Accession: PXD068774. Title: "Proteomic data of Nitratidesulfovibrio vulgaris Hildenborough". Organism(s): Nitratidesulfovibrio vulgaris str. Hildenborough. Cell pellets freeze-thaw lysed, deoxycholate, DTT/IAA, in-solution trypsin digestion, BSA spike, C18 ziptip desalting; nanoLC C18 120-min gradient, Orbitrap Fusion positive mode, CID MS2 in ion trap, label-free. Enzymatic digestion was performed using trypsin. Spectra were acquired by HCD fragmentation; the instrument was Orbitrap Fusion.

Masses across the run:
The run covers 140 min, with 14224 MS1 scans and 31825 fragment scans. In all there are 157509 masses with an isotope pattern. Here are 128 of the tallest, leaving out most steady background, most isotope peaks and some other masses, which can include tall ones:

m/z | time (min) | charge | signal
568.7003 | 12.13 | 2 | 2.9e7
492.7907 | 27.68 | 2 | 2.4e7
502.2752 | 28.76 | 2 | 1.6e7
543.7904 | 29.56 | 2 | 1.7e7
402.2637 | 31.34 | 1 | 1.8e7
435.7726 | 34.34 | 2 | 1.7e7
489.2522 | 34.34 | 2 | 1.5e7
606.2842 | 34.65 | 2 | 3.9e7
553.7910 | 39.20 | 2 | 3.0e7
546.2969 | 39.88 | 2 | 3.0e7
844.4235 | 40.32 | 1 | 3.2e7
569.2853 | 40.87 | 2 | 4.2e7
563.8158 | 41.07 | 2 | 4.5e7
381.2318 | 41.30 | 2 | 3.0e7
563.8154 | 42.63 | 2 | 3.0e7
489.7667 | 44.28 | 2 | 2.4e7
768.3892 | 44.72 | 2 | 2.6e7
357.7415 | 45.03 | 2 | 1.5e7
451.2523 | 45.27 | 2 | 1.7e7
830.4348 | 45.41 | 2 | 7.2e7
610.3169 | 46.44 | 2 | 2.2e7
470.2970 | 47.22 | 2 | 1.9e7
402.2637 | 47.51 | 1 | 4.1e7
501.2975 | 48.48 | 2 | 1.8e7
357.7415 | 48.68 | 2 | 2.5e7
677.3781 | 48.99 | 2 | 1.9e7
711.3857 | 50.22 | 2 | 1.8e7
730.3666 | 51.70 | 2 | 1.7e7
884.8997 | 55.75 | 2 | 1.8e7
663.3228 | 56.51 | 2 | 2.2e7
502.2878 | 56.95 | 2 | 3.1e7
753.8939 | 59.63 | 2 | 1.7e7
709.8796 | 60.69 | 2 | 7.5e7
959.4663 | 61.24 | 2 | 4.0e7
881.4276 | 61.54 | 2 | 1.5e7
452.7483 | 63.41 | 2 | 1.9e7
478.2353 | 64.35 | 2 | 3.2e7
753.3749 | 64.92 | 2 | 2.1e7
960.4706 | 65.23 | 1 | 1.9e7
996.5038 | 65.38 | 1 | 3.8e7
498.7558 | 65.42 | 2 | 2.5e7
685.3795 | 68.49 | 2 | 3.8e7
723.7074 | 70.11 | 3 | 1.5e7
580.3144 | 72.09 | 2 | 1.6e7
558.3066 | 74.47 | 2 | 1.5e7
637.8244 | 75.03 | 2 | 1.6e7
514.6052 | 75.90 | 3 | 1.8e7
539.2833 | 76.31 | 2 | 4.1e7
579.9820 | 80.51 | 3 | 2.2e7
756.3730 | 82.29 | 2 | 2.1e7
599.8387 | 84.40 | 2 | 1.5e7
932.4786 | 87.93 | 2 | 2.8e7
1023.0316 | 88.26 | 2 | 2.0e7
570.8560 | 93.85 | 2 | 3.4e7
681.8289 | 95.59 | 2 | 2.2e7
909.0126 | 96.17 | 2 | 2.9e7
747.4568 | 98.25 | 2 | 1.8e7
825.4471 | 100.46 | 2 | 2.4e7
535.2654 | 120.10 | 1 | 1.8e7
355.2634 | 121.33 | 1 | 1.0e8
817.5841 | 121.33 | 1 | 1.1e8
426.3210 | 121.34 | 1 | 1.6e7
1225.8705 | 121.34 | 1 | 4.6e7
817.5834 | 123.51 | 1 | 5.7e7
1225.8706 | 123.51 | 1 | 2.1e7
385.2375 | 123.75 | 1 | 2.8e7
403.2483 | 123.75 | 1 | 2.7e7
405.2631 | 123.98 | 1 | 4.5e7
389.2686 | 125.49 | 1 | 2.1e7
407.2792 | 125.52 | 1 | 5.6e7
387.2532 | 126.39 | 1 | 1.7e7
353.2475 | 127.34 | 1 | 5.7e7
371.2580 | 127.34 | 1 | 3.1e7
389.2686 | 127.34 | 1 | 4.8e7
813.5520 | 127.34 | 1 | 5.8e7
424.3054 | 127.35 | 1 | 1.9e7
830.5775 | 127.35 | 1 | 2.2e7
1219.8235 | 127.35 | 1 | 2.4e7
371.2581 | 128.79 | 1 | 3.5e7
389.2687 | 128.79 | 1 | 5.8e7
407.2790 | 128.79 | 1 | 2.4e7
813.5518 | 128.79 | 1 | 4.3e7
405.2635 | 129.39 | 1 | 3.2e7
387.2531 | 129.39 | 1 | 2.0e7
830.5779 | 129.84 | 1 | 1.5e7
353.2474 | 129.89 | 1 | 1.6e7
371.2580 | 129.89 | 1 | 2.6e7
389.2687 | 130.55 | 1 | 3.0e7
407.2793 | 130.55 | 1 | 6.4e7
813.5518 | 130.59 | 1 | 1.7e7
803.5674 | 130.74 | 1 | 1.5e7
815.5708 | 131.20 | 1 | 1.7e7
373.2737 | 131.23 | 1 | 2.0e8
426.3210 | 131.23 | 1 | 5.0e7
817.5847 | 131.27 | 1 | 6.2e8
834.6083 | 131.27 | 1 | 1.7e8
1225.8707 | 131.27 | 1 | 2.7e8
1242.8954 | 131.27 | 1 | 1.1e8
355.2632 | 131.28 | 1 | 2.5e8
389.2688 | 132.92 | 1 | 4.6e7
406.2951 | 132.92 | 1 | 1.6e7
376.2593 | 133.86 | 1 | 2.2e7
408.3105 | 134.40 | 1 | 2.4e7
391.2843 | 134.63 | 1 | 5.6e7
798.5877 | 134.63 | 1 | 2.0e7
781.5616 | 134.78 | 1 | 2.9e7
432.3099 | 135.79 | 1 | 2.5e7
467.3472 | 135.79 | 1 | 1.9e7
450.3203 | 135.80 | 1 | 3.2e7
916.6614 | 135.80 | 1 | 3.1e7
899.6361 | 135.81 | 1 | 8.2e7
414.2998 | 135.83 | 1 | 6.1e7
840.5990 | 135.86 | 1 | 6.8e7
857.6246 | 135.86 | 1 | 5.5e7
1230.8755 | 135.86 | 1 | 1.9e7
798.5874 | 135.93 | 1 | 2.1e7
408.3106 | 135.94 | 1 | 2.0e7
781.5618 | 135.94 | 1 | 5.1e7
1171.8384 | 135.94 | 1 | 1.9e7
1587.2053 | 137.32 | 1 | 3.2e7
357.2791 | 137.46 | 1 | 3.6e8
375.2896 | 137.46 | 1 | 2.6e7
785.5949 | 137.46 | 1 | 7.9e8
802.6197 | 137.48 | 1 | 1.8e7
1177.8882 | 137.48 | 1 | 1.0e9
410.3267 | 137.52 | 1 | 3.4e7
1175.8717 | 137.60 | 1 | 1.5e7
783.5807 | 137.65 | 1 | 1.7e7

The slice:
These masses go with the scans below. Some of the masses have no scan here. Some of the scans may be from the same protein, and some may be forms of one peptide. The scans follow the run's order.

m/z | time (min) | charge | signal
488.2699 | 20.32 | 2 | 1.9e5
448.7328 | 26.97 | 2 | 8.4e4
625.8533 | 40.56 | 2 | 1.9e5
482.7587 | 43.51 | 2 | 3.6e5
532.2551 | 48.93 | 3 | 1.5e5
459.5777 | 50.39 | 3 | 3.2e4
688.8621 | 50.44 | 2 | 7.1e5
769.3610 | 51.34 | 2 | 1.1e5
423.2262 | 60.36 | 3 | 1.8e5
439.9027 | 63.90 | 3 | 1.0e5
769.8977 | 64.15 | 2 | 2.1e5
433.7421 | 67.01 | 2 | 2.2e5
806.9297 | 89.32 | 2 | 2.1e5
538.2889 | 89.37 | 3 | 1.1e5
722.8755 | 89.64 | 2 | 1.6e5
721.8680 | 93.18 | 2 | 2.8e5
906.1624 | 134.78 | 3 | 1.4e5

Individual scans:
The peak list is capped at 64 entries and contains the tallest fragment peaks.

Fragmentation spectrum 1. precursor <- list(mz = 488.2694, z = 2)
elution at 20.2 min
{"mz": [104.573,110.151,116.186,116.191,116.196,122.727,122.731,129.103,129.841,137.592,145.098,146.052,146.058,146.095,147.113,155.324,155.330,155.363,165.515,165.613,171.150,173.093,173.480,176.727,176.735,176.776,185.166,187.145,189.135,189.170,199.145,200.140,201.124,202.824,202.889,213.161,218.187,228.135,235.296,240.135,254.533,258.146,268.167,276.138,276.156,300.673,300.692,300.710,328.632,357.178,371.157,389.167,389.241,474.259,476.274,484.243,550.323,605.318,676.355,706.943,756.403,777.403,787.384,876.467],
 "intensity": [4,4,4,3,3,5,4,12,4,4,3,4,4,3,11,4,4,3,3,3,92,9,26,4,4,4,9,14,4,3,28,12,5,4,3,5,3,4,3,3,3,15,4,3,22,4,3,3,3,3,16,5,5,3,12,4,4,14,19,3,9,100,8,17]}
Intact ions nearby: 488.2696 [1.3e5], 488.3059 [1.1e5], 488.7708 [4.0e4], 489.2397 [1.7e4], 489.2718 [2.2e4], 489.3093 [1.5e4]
Explained peaks: 129.10 = y1-H2O+ | 145.10 = internal TA-CO | 147.11 = y1+ | 171.15 = a2+ | 173.09 = internal TA | 199.15 = b2+ | 201.12 = internal VT | 258.15 = y2-H2O+ | 276.16 = y2+ | 389.17 = internal TAES | 389.24 = y3+ | 476.27 = y4+ | 605.32 = y5+ | 676.36 = y6+ | 777.40 = y7+ | 876.47 = y8+
Hits:
1. VVTAESIEK: 99%

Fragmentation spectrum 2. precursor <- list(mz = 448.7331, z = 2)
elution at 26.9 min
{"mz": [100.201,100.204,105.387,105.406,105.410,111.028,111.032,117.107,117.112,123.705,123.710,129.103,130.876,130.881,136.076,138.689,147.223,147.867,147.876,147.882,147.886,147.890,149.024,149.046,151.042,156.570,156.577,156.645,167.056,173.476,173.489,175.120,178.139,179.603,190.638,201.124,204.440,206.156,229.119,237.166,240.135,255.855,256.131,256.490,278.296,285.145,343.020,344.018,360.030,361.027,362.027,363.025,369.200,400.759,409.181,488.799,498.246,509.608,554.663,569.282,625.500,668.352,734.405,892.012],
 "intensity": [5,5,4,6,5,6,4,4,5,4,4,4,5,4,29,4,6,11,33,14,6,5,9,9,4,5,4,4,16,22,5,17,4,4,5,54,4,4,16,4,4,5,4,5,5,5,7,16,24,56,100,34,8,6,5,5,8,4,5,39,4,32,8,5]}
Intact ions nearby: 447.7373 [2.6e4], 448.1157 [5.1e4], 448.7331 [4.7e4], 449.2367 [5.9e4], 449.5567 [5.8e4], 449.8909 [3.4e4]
Explained peaks: 175.12 = y1+ | 201.12 = a2+ | 229.12 = b2+ | 285.15 = y5++ | 369.20 = y3+ | 498.25 = y4+ | 569.28 = y5+ | 668.35 = y6+
Hits:
1. DIVAEGHR: 98%

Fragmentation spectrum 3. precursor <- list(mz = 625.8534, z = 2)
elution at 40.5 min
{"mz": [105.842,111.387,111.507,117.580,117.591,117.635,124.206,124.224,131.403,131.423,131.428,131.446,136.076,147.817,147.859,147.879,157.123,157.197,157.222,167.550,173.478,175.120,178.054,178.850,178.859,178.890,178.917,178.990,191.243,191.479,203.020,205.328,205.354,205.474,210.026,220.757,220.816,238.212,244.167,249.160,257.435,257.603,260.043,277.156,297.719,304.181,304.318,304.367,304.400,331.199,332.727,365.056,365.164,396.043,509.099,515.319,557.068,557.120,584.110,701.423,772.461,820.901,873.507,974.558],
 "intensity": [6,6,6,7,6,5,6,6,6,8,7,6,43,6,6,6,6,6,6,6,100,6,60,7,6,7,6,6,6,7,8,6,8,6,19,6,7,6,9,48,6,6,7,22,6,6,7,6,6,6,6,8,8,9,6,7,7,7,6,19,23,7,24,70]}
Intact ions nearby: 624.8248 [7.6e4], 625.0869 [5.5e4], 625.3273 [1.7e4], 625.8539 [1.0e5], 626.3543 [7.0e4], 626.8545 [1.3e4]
Explained peaks: 136.08 = immonium Y | 244.17 = y2+ | 249.16 = a2+ | 277.16 = b2+ | 331.20 = y3+ | 515.32 = y5+ | 701.42 = y7+ | 772.46 = y8+ | 873.51 = y9+ | 974.56 = y10+
Hits:
1. LYTTASVIASPK: 99%

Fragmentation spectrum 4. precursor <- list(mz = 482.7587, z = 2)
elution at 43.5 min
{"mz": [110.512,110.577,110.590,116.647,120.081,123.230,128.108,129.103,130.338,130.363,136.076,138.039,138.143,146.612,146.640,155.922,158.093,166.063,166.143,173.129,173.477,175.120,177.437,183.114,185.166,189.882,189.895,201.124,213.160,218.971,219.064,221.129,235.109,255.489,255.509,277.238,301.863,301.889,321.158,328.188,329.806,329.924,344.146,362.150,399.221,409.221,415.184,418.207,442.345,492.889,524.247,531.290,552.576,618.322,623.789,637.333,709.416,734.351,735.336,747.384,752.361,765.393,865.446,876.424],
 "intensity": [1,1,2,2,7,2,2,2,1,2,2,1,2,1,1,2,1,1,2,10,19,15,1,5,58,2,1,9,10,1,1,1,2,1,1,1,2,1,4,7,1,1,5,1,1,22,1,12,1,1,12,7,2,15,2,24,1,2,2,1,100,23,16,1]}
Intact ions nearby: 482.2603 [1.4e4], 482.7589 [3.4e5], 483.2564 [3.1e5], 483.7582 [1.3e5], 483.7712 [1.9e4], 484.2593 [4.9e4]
Explained peaks: 136.08 = immonium Y | 158.09 = y1-NH3+ | 175.12 = y1+ | 185.17 = a2+ | 213.16 = b2+ | 235.11 = internal AY | 321.16 = y2-NH3+ | 328.19 = b3+ | 344.15 = internal DLD | 409.22 = y3+ | 415.18 = internal DLDA | 524.25 = y4+ | 637.33 = y5+ | 734.35 = y6-H2O+ | 735.34 = y6-NH3+ | 752.36 = y6+ | 865.45 = y7+
Hits:
1. VIDLDAYR: 99%
Another precursor seems to contribute: VTFSLGADR, charge 2, m/z 483.26; its peaks: 201.12 = b2+ | 418.21 = y4+ | 531.29 = y5+ | 618.32 = y6+ | 765.39 = y7+

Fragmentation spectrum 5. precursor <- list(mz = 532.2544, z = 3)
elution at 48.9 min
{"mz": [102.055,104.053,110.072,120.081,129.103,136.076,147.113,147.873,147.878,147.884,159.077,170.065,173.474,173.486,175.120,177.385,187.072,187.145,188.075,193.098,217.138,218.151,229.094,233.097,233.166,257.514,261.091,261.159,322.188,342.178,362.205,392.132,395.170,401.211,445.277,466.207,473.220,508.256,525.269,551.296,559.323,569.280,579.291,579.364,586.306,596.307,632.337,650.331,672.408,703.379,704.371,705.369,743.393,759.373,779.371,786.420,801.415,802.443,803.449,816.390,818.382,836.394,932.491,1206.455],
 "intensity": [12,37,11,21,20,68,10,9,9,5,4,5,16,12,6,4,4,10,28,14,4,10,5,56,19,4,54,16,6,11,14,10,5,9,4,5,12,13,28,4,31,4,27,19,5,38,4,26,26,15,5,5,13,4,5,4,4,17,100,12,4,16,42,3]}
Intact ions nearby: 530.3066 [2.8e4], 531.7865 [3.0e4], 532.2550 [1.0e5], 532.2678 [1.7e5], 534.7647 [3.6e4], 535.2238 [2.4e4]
Explained peaks: 102.06 = immonium E | 110.07 = immonium H | 129.10 = y1-H2O+ | 136.08 = immonium Y | 147.11 = y1+ | 261.16 = y2+ | 322.19 = b3+ | 362.21 = y3+ | 395.17 = internal HADA | 473.22 = y8++ | 508.26 = b5+ | 525.27 = y4+ | 551.30 = a6+ | 579.29 = b6+ | 596.31 = y5+ | 650.33 = b7+ | 759.37 = y6+ | 779.37 = b8+ | 816.39 = y7+ | 818.38 = b9-H2O+ | 836.39 = b9+
Hits:
1. AIHADAAEGYAYTNK: 99%

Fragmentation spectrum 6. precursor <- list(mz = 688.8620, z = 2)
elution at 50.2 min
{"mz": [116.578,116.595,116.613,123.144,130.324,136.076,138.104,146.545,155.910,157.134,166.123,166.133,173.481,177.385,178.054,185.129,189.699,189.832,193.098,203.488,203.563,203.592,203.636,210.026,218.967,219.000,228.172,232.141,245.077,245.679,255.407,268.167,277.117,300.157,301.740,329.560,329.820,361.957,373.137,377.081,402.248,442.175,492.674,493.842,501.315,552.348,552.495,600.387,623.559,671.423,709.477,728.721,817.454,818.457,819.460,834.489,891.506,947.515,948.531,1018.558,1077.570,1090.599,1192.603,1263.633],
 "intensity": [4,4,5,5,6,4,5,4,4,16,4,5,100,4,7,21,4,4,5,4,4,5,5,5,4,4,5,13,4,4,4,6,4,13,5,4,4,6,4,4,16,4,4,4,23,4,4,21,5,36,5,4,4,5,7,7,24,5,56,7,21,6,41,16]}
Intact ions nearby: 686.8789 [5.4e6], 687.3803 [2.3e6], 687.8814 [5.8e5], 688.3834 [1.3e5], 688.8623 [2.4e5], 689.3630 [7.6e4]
Explained peaks: 136.08 = immonium Y | 157.13 = a2+ | 185.13 = b2+ | 232.14 = y2+ | 245.08 = internal DE | 300.16 = b3+ | 373.14 = internal ADEG | 402.25 = y4+ | 501.32 = y5+ | 600.39 = y6+ | 671.42 = y7+ | 817.45 = y8-NH3+ | 834.49 = y8+ | 891.51 = y9+ | 948.53 = y10+ | 1077.57 = y11+ | 1192.60 = y12+ | 1263.63 = y13+
Hits:
1. IADEGGYAVVAVGR: 99%

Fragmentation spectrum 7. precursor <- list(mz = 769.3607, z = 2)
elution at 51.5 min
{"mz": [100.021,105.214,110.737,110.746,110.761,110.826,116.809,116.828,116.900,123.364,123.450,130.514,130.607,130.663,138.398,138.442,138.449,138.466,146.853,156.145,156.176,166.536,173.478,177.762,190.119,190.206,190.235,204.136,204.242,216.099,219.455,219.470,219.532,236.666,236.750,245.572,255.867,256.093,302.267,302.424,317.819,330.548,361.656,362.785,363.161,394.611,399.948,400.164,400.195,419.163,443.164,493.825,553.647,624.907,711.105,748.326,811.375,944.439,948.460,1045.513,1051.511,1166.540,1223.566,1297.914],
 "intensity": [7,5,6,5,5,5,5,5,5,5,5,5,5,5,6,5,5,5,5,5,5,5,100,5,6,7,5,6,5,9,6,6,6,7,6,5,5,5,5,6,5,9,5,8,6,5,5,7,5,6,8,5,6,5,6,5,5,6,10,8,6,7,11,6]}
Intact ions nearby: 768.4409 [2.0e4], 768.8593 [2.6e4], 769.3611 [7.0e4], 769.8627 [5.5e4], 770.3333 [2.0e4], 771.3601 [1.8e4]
Explained peaks: 216.10 = b2+ | 1166.54 = y10+ | 1223.57 = y11+
Hits:
1. SQVGPSFGNNFNNR: 60%

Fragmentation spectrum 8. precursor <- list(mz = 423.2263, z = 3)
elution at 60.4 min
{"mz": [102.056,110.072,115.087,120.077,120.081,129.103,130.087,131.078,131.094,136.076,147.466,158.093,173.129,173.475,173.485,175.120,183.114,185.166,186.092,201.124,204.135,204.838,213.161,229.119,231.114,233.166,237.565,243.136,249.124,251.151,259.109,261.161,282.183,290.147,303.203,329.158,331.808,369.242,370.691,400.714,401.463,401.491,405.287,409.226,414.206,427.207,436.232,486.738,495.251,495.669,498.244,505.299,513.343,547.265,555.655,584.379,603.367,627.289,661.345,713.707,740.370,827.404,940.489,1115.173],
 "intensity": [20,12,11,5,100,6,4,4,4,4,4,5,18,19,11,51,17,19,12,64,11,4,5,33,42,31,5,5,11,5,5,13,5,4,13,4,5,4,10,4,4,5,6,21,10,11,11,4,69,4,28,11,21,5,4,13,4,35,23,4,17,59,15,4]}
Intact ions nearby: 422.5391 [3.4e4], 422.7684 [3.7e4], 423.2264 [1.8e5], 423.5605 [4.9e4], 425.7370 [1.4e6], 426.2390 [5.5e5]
Explained peaks: 102.06 = immonium E | 110.07 = immonium H | 158.09 = y1-NH3+ | 175.12 = y1+ | 201.12 = a2+ | 229.12 = b2+ | 290.15 = y2+ | 370.69 = y6++ | 414.21 = y7++ | 427.21 = y3+ | 498.24 = y4+ | 627.29 = y5+ | 740.37 = y6+ | 827.40 = y7+ | 940.49 = y8+
Hits:
1. VEVLSLEAHDR: 99%

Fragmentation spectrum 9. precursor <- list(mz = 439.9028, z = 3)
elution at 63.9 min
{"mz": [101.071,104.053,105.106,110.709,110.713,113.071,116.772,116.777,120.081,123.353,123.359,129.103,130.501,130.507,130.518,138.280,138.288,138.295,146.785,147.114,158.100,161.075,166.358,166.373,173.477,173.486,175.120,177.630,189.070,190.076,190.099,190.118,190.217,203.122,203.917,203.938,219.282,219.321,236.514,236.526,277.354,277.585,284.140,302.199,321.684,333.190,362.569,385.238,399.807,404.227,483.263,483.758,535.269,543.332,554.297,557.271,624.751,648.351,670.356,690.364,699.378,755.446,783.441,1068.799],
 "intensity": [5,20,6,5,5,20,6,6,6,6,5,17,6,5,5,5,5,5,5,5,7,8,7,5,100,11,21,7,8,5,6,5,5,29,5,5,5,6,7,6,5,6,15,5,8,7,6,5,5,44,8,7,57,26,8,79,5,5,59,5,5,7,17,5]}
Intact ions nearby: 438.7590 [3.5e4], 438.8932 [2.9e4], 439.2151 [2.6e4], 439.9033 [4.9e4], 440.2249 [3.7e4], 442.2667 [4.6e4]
Explained peaks: 104.05 = immonium M | 175.12 = y1+ | 333.19 = y3+ | 404.23 = y4+ | 535.27 = y5+ | 557.27 = b5+ | 648.35 = y6+ | 670.36 = b6+ | 755.45 = a7+ | 783.44 = b7+
Hits:
1. AVRDDLIMATGR: 99%

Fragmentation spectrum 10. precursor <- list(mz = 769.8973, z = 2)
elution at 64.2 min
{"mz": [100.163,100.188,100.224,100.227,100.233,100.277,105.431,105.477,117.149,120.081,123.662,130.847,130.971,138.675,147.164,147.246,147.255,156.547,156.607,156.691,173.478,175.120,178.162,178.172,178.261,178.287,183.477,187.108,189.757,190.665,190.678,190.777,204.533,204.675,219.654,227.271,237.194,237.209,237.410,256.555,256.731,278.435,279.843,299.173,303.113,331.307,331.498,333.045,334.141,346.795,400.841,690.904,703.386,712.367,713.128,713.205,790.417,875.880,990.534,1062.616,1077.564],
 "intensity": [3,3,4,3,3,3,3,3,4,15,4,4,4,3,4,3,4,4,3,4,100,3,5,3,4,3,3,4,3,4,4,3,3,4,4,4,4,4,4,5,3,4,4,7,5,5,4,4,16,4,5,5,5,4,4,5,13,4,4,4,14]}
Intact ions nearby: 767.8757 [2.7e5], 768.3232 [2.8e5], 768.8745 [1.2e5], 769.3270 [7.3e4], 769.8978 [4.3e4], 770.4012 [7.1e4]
Explained peaks: 299.17 = b3+ | 703.39 = y6+ | 790.42 = y7+ | 990.53 = y9+ | 1077.56 = y10+
Hits:
1. LGQYSSLSPMTNIK: 90%

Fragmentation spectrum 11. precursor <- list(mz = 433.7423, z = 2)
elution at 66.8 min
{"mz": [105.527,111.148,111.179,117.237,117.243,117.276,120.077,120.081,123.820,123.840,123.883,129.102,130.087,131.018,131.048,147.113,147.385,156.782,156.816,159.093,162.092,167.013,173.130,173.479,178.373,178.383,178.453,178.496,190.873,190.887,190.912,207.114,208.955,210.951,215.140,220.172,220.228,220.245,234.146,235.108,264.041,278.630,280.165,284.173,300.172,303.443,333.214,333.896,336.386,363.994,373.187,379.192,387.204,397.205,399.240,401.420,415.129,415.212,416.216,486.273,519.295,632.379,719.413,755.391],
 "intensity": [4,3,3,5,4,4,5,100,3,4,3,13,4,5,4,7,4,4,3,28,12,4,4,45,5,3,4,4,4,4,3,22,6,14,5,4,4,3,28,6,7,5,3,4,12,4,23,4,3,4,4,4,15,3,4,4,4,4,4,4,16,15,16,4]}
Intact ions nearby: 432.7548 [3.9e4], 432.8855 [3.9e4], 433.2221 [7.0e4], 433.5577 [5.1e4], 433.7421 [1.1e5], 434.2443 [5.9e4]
Explained peaks: 120.08 = immonium F | 129.10 = y1-H2O+ | 130.09 = y1-NH3+ | 147.11 = y1+ | 159.09 = immonium W | 207.11 = a2+ | 234.15 = y2+ | 235.11 = b2+ | 300.17 = internal LW | 333.21 = y3+ | 373.19 = internal WVS | 387.20 = internal SLW | 399.24 = internal LWV | 486.27 = internal SLWV | 519.30 = y4+ | 632.38 = y5+ | 719.41 = y6+
Hits:
1. FSLWVSK: 99%

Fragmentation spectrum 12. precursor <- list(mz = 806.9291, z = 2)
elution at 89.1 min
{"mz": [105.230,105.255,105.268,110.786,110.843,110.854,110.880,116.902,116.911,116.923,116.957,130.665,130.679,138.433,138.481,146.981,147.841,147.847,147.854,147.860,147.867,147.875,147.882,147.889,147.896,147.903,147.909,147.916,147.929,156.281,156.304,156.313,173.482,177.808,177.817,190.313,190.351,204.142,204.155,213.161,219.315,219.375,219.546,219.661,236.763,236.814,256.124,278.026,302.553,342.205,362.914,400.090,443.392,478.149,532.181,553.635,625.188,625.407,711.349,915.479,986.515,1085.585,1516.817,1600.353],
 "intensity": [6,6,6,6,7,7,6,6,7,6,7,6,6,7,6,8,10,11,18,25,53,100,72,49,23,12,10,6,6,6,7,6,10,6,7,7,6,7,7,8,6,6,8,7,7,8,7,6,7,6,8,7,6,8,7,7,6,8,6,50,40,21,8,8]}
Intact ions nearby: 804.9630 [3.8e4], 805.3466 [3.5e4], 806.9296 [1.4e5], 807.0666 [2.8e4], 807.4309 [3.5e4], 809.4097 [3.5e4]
Explained peaks: 213.16 = b2+ | 342.21 = b3+ | 915.48 = y9+ | 986.52 = y10+ | 1085.59 = y11+
Hits:
1. VIEWVAPAVAEAAMR: 90%

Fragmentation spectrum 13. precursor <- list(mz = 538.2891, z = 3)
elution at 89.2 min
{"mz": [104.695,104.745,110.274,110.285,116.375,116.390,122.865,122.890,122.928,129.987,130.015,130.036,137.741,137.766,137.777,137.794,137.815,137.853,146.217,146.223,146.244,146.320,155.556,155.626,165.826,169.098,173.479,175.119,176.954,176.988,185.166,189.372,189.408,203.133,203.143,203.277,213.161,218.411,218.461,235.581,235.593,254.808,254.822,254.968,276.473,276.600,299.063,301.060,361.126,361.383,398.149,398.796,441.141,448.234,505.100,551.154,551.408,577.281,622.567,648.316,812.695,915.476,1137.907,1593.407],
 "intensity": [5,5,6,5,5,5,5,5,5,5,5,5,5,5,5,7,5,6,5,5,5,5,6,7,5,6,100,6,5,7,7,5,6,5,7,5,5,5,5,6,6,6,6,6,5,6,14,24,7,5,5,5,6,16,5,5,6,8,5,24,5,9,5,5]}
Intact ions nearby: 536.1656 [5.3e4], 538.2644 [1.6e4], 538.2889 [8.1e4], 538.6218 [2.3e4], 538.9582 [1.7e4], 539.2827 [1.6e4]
Explained peaks: 175.12 = y1+ | 185.17 = a2+ | 213.16 = b2+ | 448.23 = y4+ | 577.28 = y5+ | 648.32 = y6+ | 915.48 = y9+
Hits:
1. VIEWVAPAVAEAAMR: 90%

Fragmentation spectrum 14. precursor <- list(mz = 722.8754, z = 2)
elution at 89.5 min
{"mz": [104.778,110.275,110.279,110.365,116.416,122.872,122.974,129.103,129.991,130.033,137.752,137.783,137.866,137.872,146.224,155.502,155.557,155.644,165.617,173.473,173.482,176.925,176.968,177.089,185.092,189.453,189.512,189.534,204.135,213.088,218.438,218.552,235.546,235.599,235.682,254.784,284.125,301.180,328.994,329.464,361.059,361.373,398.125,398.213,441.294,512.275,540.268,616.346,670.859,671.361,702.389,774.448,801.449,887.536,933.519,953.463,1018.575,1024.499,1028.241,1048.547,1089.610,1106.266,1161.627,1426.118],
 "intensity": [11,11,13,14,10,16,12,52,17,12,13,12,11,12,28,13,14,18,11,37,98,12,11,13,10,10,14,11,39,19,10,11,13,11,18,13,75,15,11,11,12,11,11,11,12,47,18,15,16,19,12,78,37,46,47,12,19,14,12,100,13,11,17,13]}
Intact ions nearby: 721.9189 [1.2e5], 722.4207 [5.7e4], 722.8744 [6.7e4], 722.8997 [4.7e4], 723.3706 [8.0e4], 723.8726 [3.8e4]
Explained peaks: 185.09 = a2+ | 213.09 = b2+ | 284.13 = b3+ | 616.35 = y6+ | 933.52 = y9+ | 1048.55 = y10+ | 1161.63 = y11+
Hits:
1. DPAIDGFLAIEGAR: 90%

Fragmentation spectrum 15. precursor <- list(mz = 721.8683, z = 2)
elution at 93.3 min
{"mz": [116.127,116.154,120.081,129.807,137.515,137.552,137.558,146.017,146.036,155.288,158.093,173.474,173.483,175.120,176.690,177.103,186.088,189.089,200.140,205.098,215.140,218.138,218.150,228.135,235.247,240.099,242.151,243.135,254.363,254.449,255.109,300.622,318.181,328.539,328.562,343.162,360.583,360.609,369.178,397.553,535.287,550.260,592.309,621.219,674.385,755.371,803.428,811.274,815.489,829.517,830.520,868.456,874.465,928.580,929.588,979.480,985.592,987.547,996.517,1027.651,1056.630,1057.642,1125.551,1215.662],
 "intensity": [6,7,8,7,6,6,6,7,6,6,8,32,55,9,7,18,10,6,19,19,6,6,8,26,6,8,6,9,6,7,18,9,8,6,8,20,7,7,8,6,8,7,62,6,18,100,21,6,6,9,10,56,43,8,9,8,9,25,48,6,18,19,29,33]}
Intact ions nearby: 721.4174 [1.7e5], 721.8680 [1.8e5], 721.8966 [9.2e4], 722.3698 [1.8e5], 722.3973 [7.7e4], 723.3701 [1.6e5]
Explained peaks: 120.08 = immonium F | 158.09 = y1-NH3+ | 175.12 = y1+ | 177.10 = a2+ | 205.10 = b2+ | 318.18 = b3+ | 369.18 = y7-H2O++ | 535.29 = y5+ | 592.31 = y6+ | 755.37 = y7+ | 868.46 = y8+ | 979.48 = y9-NH3+ | 996.52 = y9+ | 1125.55 = y10+
Hits:
1. GFLEQLYGSSVSR: 99%
Another precursor seems to contribute: NASIAGLEVVLVEK, charge 2, m/z 721.42; its peaks: 186.09 = b2+ | 815.49 = y7+ | 928.58 = y8+ | 985.59 = y9+ | 1056.63 = y10+

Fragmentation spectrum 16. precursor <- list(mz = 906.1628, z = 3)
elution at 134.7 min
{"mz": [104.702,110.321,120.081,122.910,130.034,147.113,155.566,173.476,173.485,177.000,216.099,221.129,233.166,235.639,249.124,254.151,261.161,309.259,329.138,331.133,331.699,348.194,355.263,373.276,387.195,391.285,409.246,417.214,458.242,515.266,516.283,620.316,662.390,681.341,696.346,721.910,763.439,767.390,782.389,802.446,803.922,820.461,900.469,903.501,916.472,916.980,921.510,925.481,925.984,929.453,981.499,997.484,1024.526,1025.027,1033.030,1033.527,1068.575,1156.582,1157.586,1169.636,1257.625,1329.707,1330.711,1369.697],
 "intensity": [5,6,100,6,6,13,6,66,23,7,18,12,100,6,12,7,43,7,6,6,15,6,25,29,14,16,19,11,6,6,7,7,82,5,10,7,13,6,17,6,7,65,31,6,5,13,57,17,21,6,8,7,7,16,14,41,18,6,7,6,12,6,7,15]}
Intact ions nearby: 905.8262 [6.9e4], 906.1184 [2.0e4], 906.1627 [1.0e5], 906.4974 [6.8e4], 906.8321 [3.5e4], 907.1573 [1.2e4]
Explained peaks: no ion series assigned
Hits: unidentified

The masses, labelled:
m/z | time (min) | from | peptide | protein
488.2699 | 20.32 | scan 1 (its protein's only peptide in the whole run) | VVTAESIEK | Aminotransferase, DegT/DnrJ/EryC1/StrS family (Q72F62) (rests on one peptide)
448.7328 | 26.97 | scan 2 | DIVAEGHR | UspA domain-containing protein (Q72E37)
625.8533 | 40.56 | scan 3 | LYTTASVIASPK | Type-2 restriction enzyme (Q72WR9)
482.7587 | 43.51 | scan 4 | VIDLDAYR | NADP-dependent malic enzyme-related protein (Q72F04)
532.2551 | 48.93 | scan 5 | AIHADAAEGYAYTNK | NADP-dependent malic enzyme-related protein (Q72F04)
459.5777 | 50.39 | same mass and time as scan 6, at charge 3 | IADEGGYAVVAVGR | UspA domain-containing protein (Q72E37)
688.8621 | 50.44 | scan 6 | IADEGGYAVVAVGR | UspA domain-containing protein (Q72E37)
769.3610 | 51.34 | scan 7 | SQVGPSFGNNFNNR (uncertain) | Type-2 restriction enzyme (Q72WR9), if the peptide is right
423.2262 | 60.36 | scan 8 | VEVLSLEAHDR | UspA domain-containing protein (Q72E37)
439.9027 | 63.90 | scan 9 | AVRDDLIMATGR | NADP-dependent malic enzyme-related protein (Q72F04)
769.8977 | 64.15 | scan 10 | LGQYSSLSPMTNIK | Type-2 restriction enzyme (Q72WR9)
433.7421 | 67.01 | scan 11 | FSLWVSK | UspA domain-containing protein (Q72E37)
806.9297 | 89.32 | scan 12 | VIEWVAPAVAEAAMR | NADP-dependent malic enzyme-related protein (Q72F04)
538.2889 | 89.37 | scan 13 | VIEWVAPAVAEAAMR | NADP-dependent malic enzyme-related protein (Q72F04)
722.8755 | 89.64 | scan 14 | DPAIDGFLAIEGAR | UspA domain-containing protein (Q72E37)
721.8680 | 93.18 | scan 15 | GFLEQLYGSSVSR | UspA domain-containing protein (Q72E37)
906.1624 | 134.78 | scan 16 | no label | -

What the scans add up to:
- Scans 2, 6, 8, 11, 14 and 15: 6 peptides of UspA domain-containing protein (DVU_0742, Q72E37). These scans cover residues 96-103, 117-129, 188-201, 214-224, 231-244 and 272-278 of its 278 residues.
- Scans 3 and 10: 2 peptides of Type-2 restriction enzyme (DVUA0020, Q72WR9). These scans cover residues 199-210 and 215-228 of its 246 residues. Scan 7 may belong here too.
- Scans 4, 5, 9, 12 and 13: 4 peptides of NADP-dependent malic enzyme-related protein (DVU_0414, Q72F04). These scans cover residues 49-63, 298-309, 386-400 and 407-414 of its 439 residues.